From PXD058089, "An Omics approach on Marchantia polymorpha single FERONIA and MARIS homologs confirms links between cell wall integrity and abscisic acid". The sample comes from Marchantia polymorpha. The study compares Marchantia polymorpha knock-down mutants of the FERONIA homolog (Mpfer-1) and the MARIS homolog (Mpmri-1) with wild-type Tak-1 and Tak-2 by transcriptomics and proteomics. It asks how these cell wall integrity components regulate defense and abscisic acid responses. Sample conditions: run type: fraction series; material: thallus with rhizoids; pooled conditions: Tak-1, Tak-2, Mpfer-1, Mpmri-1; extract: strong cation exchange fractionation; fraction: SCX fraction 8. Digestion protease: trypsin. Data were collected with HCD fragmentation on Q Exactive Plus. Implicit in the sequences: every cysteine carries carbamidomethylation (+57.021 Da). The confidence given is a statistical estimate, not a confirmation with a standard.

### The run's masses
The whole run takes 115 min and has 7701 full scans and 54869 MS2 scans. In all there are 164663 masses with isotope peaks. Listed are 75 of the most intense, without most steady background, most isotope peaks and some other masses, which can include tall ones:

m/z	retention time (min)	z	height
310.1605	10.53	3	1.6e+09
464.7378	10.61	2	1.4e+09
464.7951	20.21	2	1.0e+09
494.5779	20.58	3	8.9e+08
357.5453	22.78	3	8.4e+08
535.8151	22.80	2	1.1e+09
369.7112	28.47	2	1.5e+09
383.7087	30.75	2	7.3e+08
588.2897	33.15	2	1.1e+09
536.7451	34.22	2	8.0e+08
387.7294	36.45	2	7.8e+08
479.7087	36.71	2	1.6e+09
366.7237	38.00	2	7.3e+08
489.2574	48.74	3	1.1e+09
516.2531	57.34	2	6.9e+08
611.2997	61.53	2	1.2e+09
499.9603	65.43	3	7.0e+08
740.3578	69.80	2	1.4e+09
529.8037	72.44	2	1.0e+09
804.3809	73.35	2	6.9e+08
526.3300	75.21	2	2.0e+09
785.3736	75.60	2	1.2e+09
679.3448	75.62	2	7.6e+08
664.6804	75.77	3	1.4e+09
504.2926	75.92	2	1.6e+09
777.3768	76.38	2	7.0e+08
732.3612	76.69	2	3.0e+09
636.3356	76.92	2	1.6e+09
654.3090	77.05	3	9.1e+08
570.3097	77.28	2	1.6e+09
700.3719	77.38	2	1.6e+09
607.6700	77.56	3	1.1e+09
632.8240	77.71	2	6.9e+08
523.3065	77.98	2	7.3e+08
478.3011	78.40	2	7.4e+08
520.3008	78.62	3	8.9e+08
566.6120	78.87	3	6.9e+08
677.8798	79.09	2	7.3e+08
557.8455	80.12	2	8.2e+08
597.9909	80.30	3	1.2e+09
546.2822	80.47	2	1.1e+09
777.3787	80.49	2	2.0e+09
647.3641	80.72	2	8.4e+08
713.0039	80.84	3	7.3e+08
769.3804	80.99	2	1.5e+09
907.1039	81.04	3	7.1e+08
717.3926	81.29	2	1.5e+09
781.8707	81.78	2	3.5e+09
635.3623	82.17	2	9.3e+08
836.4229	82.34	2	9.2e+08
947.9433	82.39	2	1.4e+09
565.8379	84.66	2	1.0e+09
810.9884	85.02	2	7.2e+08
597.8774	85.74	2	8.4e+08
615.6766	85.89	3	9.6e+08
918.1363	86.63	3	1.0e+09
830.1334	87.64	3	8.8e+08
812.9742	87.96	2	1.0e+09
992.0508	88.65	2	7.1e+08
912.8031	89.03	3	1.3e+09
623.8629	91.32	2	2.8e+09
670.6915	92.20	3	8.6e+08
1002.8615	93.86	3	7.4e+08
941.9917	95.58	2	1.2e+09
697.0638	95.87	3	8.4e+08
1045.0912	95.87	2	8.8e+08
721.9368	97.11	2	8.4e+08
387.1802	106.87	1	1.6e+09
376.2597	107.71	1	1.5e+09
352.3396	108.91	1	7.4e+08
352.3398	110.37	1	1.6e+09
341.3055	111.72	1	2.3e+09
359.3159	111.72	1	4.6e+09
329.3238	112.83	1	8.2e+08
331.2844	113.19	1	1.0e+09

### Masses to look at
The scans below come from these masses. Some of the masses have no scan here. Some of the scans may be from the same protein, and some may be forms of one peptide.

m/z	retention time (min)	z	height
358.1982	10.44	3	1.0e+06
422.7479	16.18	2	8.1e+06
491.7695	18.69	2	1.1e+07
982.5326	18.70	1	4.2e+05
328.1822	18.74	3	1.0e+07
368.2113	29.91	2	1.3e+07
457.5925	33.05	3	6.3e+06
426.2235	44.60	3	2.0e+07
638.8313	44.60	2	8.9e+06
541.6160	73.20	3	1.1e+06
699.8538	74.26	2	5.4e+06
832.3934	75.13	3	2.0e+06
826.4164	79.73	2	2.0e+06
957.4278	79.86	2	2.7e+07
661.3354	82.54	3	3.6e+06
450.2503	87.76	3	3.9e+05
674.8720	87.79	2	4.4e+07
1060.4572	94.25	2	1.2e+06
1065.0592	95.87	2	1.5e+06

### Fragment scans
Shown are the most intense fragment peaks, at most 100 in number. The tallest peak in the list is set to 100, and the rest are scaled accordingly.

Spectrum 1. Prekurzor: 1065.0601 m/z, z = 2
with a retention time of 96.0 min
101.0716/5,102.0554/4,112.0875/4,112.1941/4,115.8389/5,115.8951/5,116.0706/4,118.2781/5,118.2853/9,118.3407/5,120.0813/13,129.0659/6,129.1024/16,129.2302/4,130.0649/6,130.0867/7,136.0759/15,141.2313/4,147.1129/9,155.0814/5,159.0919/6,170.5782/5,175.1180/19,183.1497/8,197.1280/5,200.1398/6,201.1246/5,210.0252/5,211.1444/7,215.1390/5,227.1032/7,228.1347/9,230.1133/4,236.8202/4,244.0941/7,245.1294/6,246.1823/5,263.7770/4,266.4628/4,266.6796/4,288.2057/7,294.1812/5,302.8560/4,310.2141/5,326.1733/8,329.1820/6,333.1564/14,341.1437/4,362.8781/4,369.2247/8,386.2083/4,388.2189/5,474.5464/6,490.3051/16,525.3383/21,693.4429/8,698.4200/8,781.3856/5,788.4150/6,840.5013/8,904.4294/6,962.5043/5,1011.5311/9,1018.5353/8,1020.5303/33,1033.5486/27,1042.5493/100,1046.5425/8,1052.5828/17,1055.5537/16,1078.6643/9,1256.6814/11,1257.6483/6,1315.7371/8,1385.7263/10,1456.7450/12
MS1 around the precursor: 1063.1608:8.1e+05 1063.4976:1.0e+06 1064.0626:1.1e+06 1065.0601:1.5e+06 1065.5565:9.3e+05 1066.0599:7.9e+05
Leading candidate: FNAINLAEGFPDFPAPPAIK
Assignment confidence: 90%
Fragment assignments:
* 102.0554 = Imm-E
* 120.0813 = Imm-F
* 129.1024 = y1-H2O
* 130.0867 = y1-NH3
* 147.1129 = y1
* 333.1564 = b3
* 525.3383 = y5
* 693.4429 = y7
* 840.5013 = y8
* 1052.5828 = y10
* 1256.6814 = y12
* 1385.7263 = y13
* 1456.7450 = y14

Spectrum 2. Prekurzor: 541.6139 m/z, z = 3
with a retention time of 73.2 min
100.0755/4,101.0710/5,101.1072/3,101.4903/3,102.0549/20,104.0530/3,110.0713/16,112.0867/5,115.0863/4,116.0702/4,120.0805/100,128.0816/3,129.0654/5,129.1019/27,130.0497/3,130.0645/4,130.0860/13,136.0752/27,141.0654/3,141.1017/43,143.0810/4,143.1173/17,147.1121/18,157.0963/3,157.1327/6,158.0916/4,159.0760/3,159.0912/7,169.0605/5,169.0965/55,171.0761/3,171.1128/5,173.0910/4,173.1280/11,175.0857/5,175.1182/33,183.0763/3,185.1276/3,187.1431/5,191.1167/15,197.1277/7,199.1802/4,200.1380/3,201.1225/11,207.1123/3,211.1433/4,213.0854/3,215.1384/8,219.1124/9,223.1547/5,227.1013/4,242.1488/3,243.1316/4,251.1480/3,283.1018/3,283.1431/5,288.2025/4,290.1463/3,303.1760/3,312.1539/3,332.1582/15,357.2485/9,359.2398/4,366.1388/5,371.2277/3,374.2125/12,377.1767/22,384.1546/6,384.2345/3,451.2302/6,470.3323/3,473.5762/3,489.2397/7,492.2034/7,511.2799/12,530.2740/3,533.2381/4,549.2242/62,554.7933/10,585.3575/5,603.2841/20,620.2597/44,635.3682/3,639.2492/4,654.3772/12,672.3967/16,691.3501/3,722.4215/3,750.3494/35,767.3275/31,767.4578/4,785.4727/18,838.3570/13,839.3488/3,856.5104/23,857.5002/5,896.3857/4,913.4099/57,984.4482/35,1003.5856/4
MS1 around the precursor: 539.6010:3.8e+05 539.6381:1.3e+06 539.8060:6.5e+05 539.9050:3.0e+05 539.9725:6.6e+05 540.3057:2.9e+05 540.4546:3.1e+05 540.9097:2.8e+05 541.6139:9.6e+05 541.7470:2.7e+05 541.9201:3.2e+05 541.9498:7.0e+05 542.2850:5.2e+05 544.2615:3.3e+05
Leading candidate: KLETISIAFAGDSDR
Assignment confidence: 90%
Fragment assignments:
* 101.1072 = a1
* 102.0549 = Imm-E
* 112.0867 = Imm-R-NH3
* 120.0805 = Imm-F
* 158.0916 = y1-NH3
* 175.1182 = y1
* 290.1463 = y2
* 371.2277 = b3
* 377.1767 = y3
* 384.2345 = b7-H2O 2+
* 492.2034 = y4
* 549.2242 = y5
* 585.3575 = b5
* 620.2597 = y6
* 654.3772 = b6-H2O
* 672.3967 = b6
* 767.3275 = y7
* 767.4578 = b7-H2O
* 785.4727 = b7
* 856.5104 = b8
* 1003.5856 = b9

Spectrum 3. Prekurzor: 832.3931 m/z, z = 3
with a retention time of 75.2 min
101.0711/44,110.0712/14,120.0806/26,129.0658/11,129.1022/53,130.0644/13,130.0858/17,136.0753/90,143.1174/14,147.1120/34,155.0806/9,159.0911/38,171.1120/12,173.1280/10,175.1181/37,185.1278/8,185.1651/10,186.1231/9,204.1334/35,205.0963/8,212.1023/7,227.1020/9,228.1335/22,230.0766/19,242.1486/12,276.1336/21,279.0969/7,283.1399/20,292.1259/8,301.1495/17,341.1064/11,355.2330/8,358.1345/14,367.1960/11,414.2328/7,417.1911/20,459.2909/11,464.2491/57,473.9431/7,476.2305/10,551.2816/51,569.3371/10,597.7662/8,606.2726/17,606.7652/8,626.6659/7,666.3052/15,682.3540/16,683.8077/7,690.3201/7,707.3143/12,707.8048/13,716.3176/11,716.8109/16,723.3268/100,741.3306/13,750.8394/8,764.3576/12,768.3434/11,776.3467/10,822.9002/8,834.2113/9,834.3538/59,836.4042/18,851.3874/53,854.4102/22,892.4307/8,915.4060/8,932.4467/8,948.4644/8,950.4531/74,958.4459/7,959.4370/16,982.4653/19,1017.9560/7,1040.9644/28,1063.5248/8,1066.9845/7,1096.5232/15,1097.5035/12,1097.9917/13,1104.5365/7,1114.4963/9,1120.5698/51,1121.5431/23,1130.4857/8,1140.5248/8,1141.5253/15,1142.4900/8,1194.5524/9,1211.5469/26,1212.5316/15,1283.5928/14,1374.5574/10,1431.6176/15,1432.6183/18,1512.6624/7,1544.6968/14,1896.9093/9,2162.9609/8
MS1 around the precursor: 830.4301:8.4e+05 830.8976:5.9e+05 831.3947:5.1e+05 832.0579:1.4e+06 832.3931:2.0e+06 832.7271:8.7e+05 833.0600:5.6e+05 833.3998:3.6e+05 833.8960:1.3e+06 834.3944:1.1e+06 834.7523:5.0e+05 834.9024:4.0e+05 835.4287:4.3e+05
Leading candidate: GAWTHTSIQNDYGLVQGDSPYGK with an M+1 precursor
Assignment confidence: 99%
Fragment assignments:
* 101.0711 = a2
* 110.0712 = Imm-H
* 129.0658 = b2
* 129.1022 = y1-H2O
* 130.0858 = y1-NH3
* 136.0753 = Imm-Y
* 143.1174 = internal GL-CO
* 147.1120 = y1
* 159.0911 = Imm-W
* 171.1120 = internal GL
* 186.1231 = y2-H2O
* 204.1334 = y2
* 228.1335 = internal VQ
* 230.0766 = internal ND
* 242.1486 = internal IQ
* 279.0969 = internal DY
* 358.1345 = internal QND
* 367.1960 = y3
* 417.1911 = y8-H2O 2+
* 464.2491 = y4
* 551.2816 = y5
* 597.7662 = b11-NH3 2+
* 606.2726 = b11 2+
* 666.3052 = y6
* 707.3143 = b13-H2O 2+
* 707.8048 = b13-NH3 2+
* 716.3176 = b13 2+
* 723.3268 = y7
* 741.3306 = b7
* 764.3576 = b14-NH3 2+
* 834.3538 = y8-NH3
* 836.4042 = b8-H2O
* 851.3874 = y8
* 854.4102 = b8
* 932.4467 = y9-H2O
* 950.4531 = y9
* 982.4653 = b9
* 1063.5248 = y10
* 1096.5232 = b10
* 1120.5698 = y11
* 1211.5469 = b11
* 1431.6176 = b13
* 1432.6183 = b13 iso1
* 1544.6968 = b14
* 2162.9609 = y20-NH3

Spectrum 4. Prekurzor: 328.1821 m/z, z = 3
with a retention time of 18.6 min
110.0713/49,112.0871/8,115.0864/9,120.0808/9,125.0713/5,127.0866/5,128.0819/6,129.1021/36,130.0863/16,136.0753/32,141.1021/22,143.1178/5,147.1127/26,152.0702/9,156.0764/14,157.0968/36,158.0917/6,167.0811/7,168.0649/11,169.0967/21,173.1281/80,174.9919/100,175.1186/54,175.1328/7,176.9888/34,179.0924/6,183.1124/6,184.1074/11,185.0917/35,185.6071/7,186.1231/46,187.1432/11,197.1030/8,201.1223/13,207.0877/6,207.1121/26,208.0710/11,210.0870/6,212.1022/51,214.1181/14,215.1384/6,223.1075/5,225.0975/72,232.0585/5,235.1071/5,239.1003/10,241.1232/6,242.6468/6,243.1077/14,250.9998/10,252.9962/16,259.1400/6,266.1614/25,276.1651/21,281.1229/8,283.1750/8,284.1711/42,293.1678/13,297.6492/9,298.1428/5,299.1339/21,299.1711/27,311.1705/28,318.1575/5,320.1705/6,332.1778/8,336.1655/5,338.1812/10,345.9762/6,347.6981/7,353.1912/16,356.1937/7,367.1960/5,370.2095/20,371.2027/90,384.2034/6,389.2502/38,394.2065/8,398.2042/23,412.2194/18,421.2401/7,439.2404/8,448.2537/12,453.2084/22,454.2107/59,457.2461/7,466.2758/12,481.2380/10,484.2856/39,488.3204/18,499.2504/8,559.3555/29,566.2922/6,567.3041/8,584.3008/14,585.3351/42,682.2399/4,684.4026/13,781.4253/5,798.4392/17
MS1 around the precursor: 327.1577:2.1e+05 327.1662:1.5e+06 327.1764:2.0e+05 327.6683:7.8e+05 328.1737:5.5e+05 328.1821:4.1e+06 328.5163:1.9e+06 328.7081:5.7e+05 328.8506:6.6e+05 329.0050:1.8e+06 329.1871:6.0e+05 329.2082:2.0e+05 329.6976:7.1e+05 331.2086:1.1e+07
Leading candidate: SPNVTLSHK
Assignment confidence: 99%
Fragment assignments:
* 110.0713 = Imm-H
* 129.1021 = y1-H2O
* 130.0863 = y1-NH3
* 147.1127 = y1
* 157.0968 = a2
* 167.0811 = b2-H2O
* 185.0917 = b2
* 242.6468 = y4 2+
* 266.1614 = y2-H2O
* 281.1229 = b3-H2O
* 284.1711 = y2
* 293.1678 = y5 2+
* 299.1339 = b3
* 299.1711 = y8 3+
* 311.1705 = internal PNV
* 320.1705 = internal LSH-H2O
* 338.1812 = internal LSH
* 353.1912 = y3-H2O
* 370.2095 = a4
* 371.2027 = y3
* 398.2042 = b4
* 412.2194 = internal PNVT
* 448.2537 = y8 2+
* 466.2758 = y4-H2O
* 481.2380 = b5-H2O
* 484.2856 = y4
* 499.2504 = b5
* 585.3351 = y5
* 684.4026 = y6
* 781.4253 = y7-NH3
* 798.4392 = y7

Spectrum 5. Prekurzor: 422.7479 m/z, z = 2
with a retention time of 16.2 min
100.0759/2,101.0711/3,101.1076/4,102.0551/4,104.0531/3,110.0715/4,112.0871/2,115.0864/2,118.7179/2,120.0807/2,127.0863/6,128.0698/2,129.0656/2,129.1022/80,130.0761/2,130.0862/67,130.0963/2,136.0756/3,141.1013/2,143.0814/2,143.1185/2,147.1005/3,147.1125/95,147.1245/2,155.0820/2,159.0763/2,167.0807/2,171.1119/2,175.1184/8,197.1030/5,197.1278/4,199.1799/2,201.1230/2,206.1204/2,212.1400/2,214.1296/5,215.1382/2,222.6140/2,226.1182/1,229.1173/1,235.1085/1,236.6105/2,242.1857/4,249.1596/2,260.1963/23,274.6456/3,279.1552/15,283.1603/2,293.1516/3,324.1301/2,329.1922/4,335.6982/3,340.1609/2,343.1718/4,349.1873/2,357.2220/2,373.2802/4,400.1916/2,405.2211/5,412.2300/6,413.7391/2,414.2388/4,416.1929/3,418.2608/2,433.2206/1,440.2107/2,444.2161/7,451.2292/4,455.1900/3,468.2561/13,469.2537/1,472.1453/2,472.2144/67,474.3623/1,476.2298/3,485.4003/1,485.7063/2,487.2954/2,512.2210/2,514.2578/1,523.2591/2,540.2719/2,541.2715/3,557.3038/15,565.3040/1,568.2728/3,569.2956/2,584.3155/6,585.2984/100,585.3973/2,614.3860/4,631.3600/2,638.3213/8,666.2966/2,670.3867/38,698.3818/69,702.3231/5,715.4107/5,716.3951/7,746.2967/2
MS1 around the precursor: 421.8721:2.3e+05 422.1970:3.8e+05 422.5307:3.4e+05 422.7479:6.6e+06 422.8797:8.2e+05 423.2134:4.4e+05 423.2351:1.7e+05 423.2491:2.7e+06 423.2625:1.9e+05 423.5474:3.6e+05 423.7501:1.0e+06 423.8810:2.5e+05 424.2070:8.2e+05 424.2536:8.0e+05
Leading candidate: GREEILK
Assignment confidence: 50%
Alternative assignments: GREEIIK, probability 50%
Fragment assignments, assuming the first:
* 101.1076 = Imm-K
* 102.0551 = Imm-E
* 112.0871 = Imm-R-NH3
* 129.1022 = y1-H2O
* 130.0862 = y1-NH3
* 147.1125 = y1
* 197.1030 = b2-NH3
* 214.1296 = b2
* 236.6105 = b4 2+
* 242.1857 = y2-H2O
* 260.1963 = y2
* 293.1516 = b5 2+
* 343.1718 = b3
* 373.2802 = y3
* 413.7391 = parent-H2O 2+
* 444.2161 = a4
* 455.1900 = b4-NH3
* 472.2144 = b4
* 557.3038 = a5
* 568.2728 = b5-NH3
* 585.2984 = b5
* 631.3600 = y5
* 670.3867 = a6
* 698.3818 = b6

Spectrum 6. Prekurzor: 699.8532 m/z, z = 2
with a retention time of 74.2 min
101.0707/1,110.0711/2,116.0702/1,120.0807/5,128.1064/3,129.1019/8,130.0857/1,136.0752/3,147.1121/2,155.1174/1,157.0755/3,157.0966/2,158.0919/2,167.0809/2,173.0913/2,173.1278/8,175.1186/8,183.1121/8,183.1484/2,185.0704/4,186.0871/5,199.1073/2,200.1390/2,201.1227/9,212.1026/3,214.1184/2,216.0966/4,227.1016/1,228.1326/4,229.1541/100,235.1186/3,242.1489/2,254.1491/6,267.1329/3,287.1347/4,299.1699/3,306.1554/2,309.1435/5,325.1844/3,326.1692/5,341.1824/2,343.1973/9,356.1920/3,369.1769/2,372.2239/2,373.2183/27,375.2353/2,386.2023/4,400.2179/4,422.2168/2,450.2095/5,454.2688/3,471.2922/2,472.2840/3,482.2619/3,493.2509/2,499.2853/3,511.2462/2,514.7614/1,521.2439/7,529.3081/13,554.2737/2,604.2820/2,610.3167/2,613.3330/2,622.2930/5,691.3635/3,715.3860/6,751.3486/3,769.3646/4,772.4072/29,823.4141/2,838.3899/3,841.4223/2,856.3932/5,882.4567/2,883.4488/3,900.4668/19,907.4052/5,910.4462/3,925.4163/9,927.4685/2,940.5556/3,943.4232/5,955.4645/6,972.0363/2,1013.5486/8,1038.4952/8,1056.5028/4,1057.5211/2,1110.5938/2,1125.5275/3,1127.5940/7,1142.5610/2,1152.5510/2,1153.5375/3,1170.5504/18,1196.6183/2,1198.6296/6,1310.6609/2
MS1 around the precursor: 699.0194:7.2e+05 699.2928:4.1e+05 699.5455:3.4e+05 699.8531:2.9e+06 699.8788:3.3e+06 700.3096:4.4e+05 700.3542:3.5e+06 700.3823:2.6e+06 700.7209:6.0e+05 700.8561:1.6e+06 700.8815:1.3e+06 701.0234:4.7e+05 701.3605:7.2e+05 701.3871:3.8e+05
Leading candidate: TNPHATFSSINPL
Assignment confidence: 99%
Fragment assignments:
* 110.0711 = Imm-H
* 120.0807 = Imm-F
* 216.0966 = b2
* 229.1541 = y2
* 306.1554 = internal PHA
* 325.1844 = y3-H2O
* 326.1692 = y3-NH3
* 343.1973 = y3
* 422.2168 = a4
* 450.2095 = b4
* 493.2509 = a5
* 521.2439 = b5
* 554.2737 = internal PHATF
* 604.2820 = b6-H2O
* 622.2930 = b6
* 751.3486 = b7-H2O
* 769.3646 = b7
* 838.3899 = b8-H2O
* 856.3932 = b8
* 925.4163 = b9-H2O
* 943.4232 = b9
* 1038.4952 = b10-H2O
* 1056.5028 = b10
* 1142.5610 = a11
* 1152.5510 = b11-H2O
* 1170.5504 = b11
Probably co-isolated: VTANLQGWGVPTR, 2+, precursor 699.88. Ions: y1 175.1186, b2 201.1227, y3 373.2183, b4 386.2023, y4 472.2840, b5 499.2853, y5 529.3081, y6 715.3860, y7 772.4072, y8 900.4668, b9 927.4685, y9 1013.5486, y10 1127.5940, y11 1198.6296

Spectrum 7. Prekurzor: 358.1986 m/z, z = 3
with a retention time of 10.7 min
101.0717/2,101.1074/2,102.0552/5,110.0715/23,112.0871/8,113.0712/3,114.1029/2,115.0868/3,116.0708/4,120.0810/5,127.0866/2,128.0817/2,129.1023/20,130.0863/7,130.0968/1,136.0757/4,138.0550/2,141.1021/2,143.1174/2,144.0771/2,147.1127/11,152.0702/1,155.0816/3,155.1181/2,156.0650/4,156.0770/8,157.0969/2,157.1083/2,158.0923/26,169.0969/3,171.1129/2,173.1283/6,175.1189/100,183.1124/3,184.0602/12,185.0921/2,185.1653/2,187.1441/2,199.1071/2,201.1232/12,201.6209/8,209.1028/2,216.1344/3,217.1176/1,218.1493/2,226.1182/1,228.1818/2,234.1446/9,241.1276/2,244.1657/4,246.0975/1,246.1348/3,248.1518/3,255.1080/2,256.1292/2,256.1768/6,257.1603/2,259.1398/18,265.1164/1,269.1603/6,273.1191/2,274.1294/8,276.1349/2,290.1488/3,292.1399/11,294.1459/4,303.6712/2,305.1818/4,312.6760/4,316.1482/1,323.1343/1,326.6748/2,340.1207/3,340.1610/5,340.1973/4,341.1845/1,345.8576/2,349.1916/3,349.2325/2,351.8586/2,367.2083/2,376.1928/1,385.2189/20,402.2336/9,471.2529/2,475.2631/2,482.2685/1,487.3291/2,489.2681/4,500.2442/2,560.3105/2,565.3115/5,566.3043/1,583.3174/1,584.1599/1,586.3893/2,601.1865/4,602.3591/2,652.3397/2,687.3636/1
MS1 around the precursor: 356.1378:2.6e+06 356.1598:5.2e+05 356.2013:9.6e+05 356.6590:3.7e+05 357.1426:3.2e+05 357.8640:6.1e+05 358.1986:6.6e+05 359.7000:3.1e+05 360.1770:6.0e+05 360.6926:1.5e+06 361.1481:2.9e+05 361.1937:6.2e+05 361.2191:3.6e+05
Leading candidate: not identified

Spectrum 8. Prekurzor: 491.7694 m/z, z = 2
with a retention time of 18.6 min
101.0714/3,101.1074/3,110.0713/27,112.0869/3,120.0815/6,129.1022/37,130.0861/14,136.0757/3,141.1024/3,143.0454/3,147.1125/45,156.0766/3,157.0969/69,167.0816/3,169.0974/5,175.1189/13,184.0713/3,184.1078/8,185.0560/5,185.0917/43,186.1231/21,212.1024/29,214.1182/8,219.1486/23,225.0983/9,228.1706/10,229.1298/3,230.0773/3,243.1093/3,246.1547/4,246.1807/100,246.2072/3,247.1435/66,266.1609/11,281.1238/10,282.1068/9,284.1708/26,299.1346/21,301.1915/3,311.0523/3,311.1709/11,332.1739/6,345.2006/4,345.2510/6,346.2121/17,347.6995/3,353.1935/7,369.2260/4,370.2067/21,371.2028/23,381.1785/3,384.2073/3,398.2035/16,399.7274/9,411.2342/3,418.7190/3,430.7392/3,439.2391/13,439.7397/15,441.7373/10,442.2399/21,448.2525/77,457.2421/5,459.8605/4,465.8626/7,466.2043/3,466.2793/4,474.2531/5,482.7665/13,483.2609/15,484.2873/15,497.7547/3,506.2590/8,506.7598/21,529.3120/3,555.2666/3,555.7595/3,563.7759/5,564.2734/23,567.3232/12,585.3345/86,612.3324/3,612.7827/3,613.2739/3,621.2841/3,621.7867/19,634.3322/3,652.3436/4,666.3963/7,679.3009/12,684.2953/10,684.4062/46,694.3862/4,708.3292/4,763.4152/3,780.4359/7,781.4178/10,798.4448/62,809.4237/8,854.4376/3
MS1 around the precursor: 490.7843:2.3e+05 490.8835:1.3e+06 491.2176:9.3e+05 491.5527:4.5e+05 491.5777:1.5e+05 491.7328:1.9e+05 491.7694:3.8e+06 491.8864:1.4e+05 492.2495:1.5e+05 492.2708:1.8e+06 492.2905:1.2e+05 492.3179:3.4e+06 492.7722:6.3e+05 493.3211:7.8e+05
Same neutral mass as scan 4, in a different charge state and at about the same time. Recurring here: that scan's y1, y2, y3, y4, y5, y6, y7 and y8 2+.
Leading candidate: SPNVTLSHK
Assignment confidence: 99%
Fragment assignments:
* 101.1074 = Imm-K
* 110.0713 = Imm-H
* 129.1022 = y1-H2O
* 130.0861 = y1-NH3
* 147.1125 = y1
* 157.0969 = a2
* 167.0816 = b2-H2O
* 184.1078 = internal PN-CO
* 185.0917 = b2
* 186.1231 = internal NV-CO
* 212.1024 = internal PN
* 214.1182 = internal NV
* 225.0983 = internal SH
* 266.1609 = y2-H2O
* 281.1238 = b3-H2O
* 282.1068 = b3-NH3
* 284.1708 = y2
* 299.1346 = b3
* 311.1709 = internal PNV
* 353.1935 = y3-H2O
* 370.2067 = a4
* 371.2028 = y3
* 381.1785 = b4-NH3
* 398.2035 = b4
* 399.7274 = y7 2+
* 418.7190 = b8 2+
* 439.7397 = y8-NH3 2+
* 448.2525 = y8 2+
* 466.2793 = y4-H2O
* 482.7665 = parent-H2O 2+
* 484.2873 = y4
* 567.3232 = y5-H2O
* 585.3345 = y5
* 612.3324 = b6
* 666.3963 = y6-H2O
* 684.4062 = y6
* 780.4359 = y7-H2O
* 781.4178 = y7-NH3
* 798.4448 = y7

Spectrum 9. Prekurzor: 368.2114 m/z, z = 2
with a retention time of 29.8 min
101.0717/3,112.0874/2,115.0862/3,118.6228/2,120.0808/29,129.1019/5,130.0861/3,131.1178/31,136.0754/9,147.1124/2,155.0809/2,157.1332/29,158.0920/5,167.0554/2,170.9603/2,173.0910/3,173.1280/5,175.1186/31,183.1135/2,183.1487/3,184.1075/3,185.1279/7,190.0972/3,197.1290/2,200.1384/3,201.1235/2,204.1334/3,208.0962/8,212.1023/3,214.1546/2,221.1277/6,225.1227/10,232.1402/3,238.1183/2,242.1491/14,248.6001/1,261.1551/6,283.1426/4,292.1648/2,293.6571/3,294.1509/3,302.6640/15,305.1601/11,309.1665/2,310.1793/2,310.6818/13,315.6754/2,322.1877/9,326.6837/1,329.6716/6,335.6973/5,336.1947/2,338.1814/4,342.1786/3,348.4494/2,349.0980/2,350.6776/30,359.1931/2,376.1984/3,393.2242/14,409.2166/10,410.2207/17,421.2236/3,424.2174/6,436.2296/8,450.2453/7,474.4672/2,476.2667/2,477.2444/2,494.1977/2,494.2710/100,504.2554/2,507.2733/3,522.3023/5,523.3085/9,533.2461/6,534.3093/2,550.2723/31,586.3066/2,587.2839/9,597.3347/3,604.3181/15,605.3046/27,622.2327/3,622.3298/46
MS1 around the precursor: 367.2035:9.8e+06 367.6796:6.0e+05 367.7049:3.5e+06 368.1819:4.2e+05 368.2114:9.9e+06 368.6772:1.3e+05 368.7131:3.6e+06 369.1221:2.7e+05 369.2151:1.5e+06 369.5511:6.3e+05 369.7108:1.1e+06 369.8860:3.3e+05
Leading candidate: IAGGVYR
Assignment confidence: 45%
Alternative assignments: other, probability 55%
Fragment assignments:
* 112.0874 = Imm-R-NH3
* 136.0754 = Imm-Y
* 157.1332 = a2
* 158.0920 = y1-NH3
* 175.1186 = y1
* 185.1279 = b2
* 214.1546 = a3
* 242.1491 = b3
* 338.1814 = y2
* 477.2444 = y4-NH3
* 494.2710 = y4
* 605.3046 = y6-NH3
* 622.3298 = y6

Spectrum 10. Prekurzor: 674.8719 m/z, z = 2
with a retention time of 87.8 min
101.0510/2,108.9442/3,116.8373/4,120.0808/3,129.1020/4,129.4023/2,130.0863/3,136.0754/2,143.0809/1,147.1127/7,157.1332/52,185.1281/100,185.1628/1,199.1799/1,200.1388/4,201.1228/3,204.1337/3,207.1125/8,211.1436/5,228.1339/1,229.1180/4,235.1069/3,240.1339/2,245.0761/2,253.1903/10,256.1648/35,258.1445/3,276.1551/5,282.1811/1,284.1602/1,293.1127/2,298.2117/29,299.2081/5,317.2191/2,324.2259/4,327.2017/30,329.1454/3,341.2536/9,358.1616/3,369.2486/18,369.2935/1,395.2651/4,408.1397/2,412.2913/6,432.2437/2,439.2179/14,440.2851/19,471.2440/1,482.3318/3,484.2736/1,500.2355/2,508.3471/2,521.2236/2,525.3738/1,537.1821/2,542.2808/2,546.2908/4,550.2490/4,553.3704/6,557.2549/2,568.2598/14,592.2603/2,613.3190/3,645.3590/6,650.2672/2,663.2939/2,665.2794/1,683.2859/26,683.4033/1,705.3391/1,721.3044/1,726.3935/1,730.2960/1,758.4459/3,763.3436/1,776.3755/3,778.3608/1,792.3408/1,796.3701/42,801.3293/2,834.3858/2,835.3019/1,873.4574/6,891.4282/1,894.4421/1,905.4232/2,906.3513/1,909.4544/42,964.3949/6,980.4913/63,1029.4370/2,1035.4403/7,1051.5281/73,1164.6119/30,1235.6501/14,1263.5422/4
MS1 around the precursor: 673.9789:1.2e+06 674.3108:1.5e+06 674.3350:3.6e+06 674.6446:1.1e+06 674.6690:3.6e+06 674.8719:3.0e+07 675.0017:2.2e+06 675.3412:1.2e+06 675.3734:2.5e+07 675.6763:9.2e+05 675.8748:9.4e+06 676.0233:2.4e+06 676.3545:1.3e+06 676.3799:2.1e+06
Leading candidate: IAIAALIDEYEK
Assignment confidence: 99%
Fragment assignments:
* 129.1020 = y1-H2O
* 130.0863 = y1-NH3
* 136.0754 = Imm-Y
* 143.0809 = internal AA
* 147.1127 = y1
* 157.1332 = a2
* 185.1281 = b2
* 201.1228 = internal ID-CO
* 229.1180 = internal ID
* 245.0761 = internal DE
* 256.1648 = internal AIA
* 258.1445 = y2-H2O
* 276.1551 = y2
* 293.1127 = internal EY
* 298.2117 = b3
* 327.2017 = internal AIAA
* 341.2536 = a4
* 358.1616 = internal IDE
* 369.2486 = b4
* 408.1397 = internal DEY
* 412.2913 = a5
* 439.2179 = y3
* 440.2851 = b5
* 471.2440 = internal LIDE
* 521.2236 = internal IDEY
* 525.3738 = a6
* 537.1821 = internal DEYE
* 550.2490 = y4-H2O
* 553.3704 = b6
* 568.2598 = y4
* 665.2794 = y5-H2O
* 683.2859 = y5
* 778.3608 = y6-H2O
* 796.3701 = y6
* 909.4544 = y7
* 980.4913 = y8
* 1051.5281 = y9
* 1164.6119 = y10
* 1235.6501 = y11

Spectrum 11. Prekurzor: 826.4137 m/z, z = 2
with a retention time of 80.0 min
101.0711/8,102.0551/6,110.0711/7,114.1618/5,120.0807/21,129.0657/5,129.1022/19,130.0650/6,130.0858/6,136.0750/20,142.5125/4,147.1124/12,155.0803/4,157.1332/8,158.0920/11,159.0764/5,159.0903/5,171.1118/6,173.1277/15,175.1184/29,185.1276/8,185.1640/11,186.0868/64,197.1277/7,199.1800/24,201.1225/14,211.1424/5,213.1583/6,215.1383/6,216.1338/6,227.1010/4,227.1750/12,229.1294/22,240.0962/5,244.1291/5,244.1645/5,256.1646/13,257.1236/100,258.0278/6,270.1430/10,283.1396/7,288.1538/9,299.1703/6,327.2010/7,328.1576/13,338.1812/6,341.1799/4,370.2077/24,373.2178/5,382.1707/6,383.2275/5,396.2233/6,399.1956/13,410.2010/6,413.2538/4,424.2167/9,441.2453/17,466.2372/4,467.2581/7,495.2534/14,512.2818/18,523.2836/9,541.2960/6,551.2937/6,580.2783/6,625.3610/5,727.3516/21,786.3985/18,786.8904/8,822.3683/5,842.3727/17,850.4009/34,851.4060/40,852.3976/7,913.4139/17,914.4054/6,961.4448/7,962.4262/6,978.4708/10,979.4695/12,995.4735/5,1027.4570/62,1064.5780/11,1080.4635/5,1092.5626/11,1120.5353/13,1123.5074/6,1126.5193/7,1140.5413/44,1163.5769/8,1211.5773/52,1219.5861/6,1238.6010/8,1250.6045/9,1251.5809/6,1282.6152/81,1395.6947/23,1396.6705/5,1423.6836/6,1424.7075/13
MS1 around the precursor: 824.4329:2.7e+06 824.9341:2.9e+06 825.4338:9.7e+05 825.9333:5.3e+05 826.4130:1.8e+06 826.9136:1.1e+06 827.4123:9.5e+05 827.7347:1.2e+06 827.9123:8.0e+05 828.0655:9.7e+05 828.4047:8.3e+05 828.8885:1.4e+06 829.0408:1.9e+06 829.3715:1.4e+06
Leading candidate: NAAIAAINADFNQYR
Assignment confidence: 99%
Fragment assignments:
* 101.0711 = Imm-Q
* 120.0807 = Imm-F
* 136.0750 = Imm-Y
* 157.1332 = internal AI-CO
* 158.0920 = a2
* 175.1184 = y1
* 185.1276 = internal AI
* 186.0868 = b2
* 229.1294 = a3
* 240.0962 = b3-NH3
* 256.1646 = internal AAI
* 257.1236 = b3
* 299.1703 = internal AIN
* 327.2010 = internal AAIA
* 338.1812 = y2
* 370.2077 = b4
* 424.2167 = b5-NH3
* 441.2453 = b5
* 466.2372 = y3
* 495.2534 = b6-NH3
* 512.2818 = b6
* 580.2783 = y4
* 625.3610 = b7
* 727.3516 = y5
* 842.3727 = y6
* 913.4139 = y7
* 1027.4570 = y8
* 1123.5074 = y9-NH3
* 1140.5413 = y9
* 1211.5773 = y10
* 1282.6152 = y11
* 1395.6947 = y12

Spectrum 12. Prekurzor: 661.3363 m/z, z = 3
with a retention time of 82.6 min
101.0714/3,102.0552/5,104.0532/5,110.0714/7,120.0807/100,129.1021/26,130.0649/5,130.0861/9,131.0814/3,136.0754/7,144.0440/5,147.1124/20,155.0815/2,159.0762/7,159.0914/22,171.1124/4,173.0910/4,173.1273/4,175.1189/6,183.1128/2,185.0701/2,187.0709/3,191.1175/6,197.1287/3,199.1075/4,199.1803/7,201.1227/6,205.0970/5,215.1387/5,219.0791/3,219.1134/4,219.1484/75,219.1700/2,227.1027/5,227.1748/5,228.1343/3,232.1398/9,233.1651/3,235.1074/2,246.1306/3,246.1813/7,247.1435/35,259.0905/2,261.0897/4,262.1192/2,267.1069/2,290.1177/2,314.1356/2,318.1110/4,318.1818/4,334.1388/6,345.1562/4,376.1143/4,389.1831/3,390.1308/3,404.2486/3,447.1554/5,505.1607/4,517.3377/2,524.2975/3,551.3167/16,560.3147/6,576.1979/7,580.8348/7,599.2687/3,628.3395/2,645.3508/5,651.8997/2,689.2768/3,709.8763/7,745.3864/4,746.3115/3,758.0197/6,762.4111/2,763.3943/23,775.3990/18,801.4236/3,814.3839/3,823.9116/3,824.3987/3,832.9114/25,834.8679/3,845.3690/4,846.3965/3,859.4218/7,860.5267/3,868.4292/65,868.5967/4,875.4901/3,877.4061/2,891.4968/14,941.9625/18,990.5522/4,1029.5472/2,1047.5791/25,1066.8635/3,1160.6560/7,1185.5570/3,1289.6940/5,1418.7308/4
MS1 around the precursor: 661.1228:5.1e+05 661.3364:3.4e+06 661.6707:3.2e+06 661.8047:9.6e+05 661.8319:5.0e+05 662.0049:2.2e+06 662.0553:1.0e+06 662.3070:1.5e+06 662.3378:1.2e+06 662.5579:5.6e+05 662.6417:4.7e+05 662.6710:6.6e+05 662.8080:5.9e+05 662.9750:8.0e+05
Leading candidate: VFADMEELGVKPDFGTVK
Assignment confidence: 99%
Fragment assignments:
* 102.0552 = Imm-E
* 104.0532 = Imm-M
* 120.0807 = Imm-F
* 129.1021 = y1-H2O
* 130.0861 = y1-NH3
* 131.0814 = internal GT-CO
* 147.1124 = y1
* 159.0762 = internal GT
* 171.1124 = internal LG
* 173.1273 = internal TV-CO
* 183.1128 = internal TV-H2O
* 187.0709 = internal AD
* 191.1175 = internal FA-CO
* 201.1227 = internal TV
* 205.0970 = internal FG
* 219.1134 = internal FA
* 219.1484 = a2
* 246.1813 = y2
* 247.1435 = b2
* 259.0905 = internal EE
* 261.0897 = internal ME
* 318.1110 = internal ADM
* 318.1818 = b3
* 334.1388 = internal FAD
* 376.1143 = internal DME
* 390.1308 = internal MEE
* 404.2486 = y4
* 447.1554 = internal ADME
* 505.1607 = internal DMEE
* 524.2975 = y10 2+
* 551.3167 = y5
* 580.8348 = y11 2+
* 645.3508 = y12 2+
* 709.8763 = y13 2+
* 745.3864 = y7-H2O
* 763.3943 = y7
* 775.3990 = y14 2+
* 823.9116 = y15-H2O 2+
* 824.3987 = y15-NH3 2+
* 832.9114 = y15 2+
* 859.4218 = y16-H2O 2+
* 868.4292 = y16 2+
* 891.4968 = y8
* 941.9625 = y17 2+
* 990.5522 = y9
* 1047.5791 = y10
* 1160.6560 = y11
* 1289.6940 = y12

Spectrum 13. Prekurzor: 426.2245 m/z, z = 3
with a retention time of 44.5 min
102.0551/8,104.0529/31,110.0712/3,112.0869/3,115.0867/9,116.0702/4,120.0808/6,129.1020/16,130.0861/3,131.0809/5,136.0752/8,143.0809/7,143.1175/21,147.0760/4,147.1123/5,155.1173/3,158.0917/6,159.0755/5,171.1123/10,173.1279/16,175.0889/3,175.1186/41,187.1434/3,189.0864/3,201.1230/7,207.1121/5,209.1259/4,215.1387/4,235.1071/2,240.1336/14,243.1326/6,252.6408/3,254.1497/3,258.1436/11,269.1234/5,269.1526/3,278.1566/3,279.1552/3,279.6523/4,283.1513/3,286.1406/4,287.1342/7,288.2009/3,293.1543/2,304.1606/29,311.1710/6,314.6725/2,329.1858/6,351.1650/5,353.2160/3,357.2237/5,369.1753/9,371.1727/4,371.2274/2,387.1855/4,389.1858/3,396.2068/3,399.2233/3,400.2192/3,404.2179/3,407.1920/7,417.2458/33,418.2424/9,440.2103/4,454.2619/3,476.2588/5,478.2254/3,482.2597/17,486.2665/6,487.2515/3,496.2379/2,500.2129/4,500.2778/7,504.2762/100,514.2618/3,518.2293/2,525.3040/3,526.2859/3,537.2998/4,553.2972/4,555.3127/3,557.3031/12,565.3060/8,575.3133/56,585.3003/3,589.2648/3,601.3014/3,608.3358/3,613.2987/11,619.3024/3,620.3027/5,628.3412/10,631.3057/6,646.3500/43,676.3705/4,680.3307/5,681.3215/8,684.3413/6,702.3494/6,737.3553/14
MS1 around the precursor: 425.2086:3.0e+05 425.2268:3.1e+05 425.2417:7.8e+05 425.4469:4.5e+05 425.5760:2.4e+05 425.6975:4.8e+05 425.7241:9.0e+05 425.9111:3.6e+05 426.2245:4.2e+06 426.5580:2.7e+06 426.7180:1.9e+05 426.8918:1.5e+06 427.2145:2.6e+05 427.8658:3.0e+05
Leading candidate: EKELMAASLER
Assignment confidence: 99%
Fragment assignments:
* 102.0551 = a1
* 104.0529 = Imm-M
* 112.0869 = Imm-R-NH3
* 115.0867 = internal AA-CO
* 131.0809 = internal AS-CO
* 143.0809 = internal AA
* 158.0917 = y1-NH3
* 159.0755 = internal AS
* 173.1279 = internal SL-CO
* 175.1186 = y1
* 201.1230 = internal SL
* 209.1259 = y3 2+
* 215.1387 = internal EL-CO
* 240.1336 = b2-H2O
* 243.1326 = internal EL
* 252.6408 = y4 2+
* 258.1436 = b2
* 279.1552 = y5-H2O 2+
* 287.1342 = y2-NH3
* 304.1606 = y2
* 314.6725 = y6-H2O 2+
* 353.2160 = internal KEL-H2O
* 369.1753 = b3-H2O
* 371.2274 = internal KEL
* 387.1855 = b3
* 400.2192 = y3-NH3
* 417.2458 = y3
* 482.2597 = b4-H2O
* 486.2665 = y4-H2O
* 487.2515 = b9 2+
* 504.2762 = y4
* 557.3031 = y5-H2O
* 565.3060 = y10-H2O 2+
* 575.3133 = y5
* 613.2987 = b5-H2O
* 628.3412 = y6-H2O
* 631.3057 = b5
* 646.3500 = y6
* 684.3413 = b6-H2O
* 702.3494 = b6

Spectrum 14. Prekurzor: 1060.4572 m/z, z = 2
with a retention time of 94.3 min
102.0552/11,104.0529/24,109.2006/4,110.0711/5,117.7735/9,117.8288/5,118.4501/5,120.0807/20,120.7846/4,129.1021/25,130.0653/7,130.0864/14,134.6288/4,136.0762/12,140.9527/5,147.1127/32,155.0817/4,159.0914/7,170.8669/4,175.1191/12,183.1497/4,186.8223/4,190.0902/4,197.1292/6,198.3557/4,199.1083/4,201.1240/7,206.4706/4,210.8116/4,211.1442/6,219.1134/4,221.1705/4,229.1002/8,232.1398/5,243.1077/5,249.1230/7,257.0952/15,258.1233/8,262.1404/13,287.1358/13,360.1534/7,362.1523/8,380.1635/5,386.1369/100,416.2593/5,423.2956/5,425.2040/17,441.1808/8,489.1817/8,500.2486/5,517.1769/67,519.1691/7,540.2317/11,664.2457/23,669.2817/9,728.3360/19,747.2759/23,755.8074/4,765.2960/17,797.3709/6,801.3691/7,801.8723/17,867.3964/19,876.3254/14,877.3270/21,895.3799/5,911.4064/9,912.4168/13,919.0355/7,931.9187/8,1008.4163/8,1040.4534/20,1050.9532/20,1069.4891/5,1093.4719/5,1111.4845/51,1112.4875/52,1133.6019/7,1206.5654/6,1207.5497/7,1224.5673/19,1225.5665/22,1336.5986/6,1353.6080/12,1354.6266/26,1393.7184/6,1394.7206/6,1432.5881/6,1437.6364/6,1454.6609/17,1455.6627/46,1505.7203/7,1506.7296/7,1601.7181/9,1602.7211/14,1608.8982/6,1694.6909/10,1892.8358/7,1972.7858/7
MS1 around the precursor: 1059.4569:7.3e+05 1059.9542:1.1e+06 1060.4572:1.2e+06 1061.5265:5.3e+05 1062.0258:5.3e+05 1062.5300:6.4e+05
Leading candidate: no confident match

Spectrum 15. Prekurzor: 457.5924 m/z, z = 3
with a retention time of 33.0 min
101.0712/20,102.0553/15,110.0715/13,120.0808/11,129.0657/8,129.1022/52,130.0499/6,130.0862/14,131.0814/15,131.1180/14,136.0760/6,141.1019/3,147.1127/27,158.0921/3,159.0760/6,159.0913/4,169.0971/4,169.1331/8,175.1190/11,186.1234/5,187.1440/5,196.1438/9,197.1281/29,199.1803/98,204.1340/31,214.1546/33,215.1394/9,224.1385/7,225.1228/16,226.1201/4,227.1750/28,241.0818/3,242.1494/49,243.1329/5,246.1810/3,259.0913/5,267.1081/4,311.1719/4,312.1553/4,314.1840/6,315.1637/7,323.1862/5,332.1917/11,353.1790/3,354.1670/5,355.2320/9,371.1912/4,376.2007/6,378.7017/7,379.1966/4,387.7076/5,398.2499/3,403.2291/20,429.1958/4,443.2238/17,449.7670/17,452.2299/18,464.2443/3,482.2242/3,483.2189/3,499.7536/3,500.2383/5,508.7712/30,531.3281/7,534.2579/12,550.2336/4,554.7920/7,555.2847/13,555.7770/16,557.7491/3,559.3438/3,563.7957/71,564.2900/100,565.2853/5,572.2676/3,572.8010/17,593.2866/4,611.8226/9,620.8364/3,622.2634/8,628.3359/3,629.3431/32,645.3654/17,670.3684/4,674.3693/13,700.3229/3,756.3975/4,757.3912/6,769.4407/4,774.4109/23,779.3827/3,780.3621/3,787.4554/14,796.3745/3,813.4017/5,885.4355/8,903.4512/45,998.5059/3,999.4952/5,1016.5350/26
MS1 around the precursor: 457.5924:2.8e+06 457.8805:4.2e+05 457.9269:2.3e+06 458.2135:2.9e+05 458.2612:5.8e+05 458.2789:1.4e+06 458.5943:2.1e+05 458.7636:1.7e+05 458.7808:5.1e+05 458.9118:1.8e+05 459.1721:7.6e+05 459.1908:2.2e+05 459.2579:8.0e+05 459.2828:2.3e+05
Leading candidate: ILQIEENKAQGK
Assignment confidence: 99%
Fragment assignments:
* 101.0712 = Imm-Q
* 102.0553 = Imm-E
* 129.1022 = y1-H2O
* 130.0862 = y1-NH3
* 147.1127 = y1
* 186.1234 = y2-H2O
* 199.1803 = a2
* 204.1340 = y2
* 214.1546 = internal LQ-CO
* 215.1394 = internal IE-CO
* 225.1228 = internal IE-H2O
* 227.1750 = b2
* 241.0818 = internal EE-H2O
* 242.1494 = internal LQ
* 243.1329 = internal IE
* 259.0913 = internal EE
* 314.1840 = y3-H2O
* 315.1637 = y3-NH3
* 323.1862 = y6 2+
* 332.1917 = y3
* 353.1790 = internal QIE-H2O
* 355.2320 = b3
* 371.1912 = internal QIE
* 378.7017 = y7-H2O 2+
* 379.1966 = y7-NH3 2+
* 387.7076 = y7 2+
* 403.2291 = y4
* 443.2238 = y8-H2O 2+
* 452.2299 = y8 2+
* 508.7712 = y9 2+
* 531.3281 = y5
* 563.7957 = y10-H2O 2+
* 564.2900 = y10-NH3 2+
* 572.8010 = y10 2+
* 628.3359 = y6-NH3
* 629.3431 = y11 2+
* 645.3654 = y6
* 756.3975 = y7-H2O
* 774.4109 = y7
* 885.4355 = y8-H2O
* 903.4512 = y8
* 1016.5350 = y9

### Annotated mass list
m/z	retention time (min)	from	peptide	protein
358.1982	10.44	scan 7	unassigned	-
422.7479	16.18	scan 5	GREEILK (I or L uncertain)	Pentacotripeptide-repeat region of PRORP domain-containing protein (A0AAF6BPJ3)
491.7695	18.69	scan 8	SPNVTLSHK	Caprin-1 dimerization domain-containing protein (A0A176WQA0)
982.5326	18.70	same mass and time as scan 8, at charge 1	SPNVTLSHK	Caprin-1 dimerization domain-containing protein (A0A176WQA0)
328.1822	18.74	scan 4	SPNVTLSHK	Caprin-1 dimerization domain-containing protein (A0A176WQA0)
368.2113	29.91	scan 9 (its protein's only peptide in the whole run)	IAGGVYR (only a guess)	Uncharacterized protein (A0A176W541), if the peptide is right (rests on one peptide)
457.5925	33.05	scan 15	ILQIEENKAQGK	Caprin-1 dimerization domain-containing protein (A0A176WQA0)
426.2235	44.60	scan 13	EKELMAASLER	Caprin-1 dimerization domain-containing protein (A0A176WQA0)
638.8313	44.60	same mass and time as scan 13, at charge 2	EKELMAASLER	Caprin-1 dimerization domain-containing protein (A0A176WQA0)
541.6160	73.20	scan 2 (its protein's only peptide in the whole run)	KLETISIAFAGDSDR	F-box domain-containing protein (A0A176W3Q1) (rests on one peptide)
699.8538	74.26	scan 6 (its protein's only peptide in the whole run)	TNPHATFSSINPL	Cytochrome c-552/DMSO reductase-like haem-binding domain-containing protein (A0A176VJZ4) (rests on one peptide)
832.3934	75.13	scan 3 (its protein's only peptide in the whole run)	GAWTHTSIQNDYGLVQGDSPYGK with an M+1 precursor	Cytochrome c-552/DMSO reductase-like haem-binding domain-containing protein (A0A176VJZ4) (rests on one peptide)
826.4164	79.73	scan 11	NAAIAAINADFNQYR	Aminotransferase class I/classII large domain-containing protein (A0AAF6B4R6)
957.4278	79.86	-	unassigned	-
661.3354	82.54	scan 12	VFADMEELGVKPDFGTVK	Pentacotripeptide-repeat region of PRORP domain-containing protein (A0AAF6BPJ3)
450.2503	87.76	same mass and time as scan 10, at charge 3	IAIAALIDEYEK	Caprin-1 dimerization domain-containing protein (A0A176WQA0)
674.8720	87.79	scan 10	IAIAALIDEYEK	Caprin-1 dimerization domain-containing protein (A0A176WQA0)
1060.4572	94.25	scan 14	unassigned	-
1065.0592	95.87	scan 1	FNAINLAEGFPDFPAPPAIK	Aminotransferase class I/classII large domain-containing protein (A0AAF6B4R6)

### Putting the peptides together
- Scans 1 and 11: 2 peptides of Aminotransferase class I/classII large domain-containing protein (Mp_4g00120, A0AAF6B4R6). These scans cover residues 92-126 of its 464 residues.
- Scans 3 and 6: 2 peptides of Cytochrome c-552/DMSO reductase-like haem-binding domain-containing protein (AXG93_3833s1230, A0A176VJZ4). These scans cover residues 227-249 and 356-368 of its 368 residues.
- Scans 4, 8, 10, 13 and 15: 4 peptides of Caprin-1 dimerization domain-containing protein (AXG93_3472s1110, A0A176WQA0). These scans cover residues 42-53, 67-78, 95-105 and 267-275 of its 579 residues.
- Scans 5 and 12: 2 peptides of Pentacotripeptide-repeat region of PRORP domain-containing protein (Mp_6g07490, A0AAF6BPJ3). These scans cover residues 249-266 and 307-313 of its 333 residues.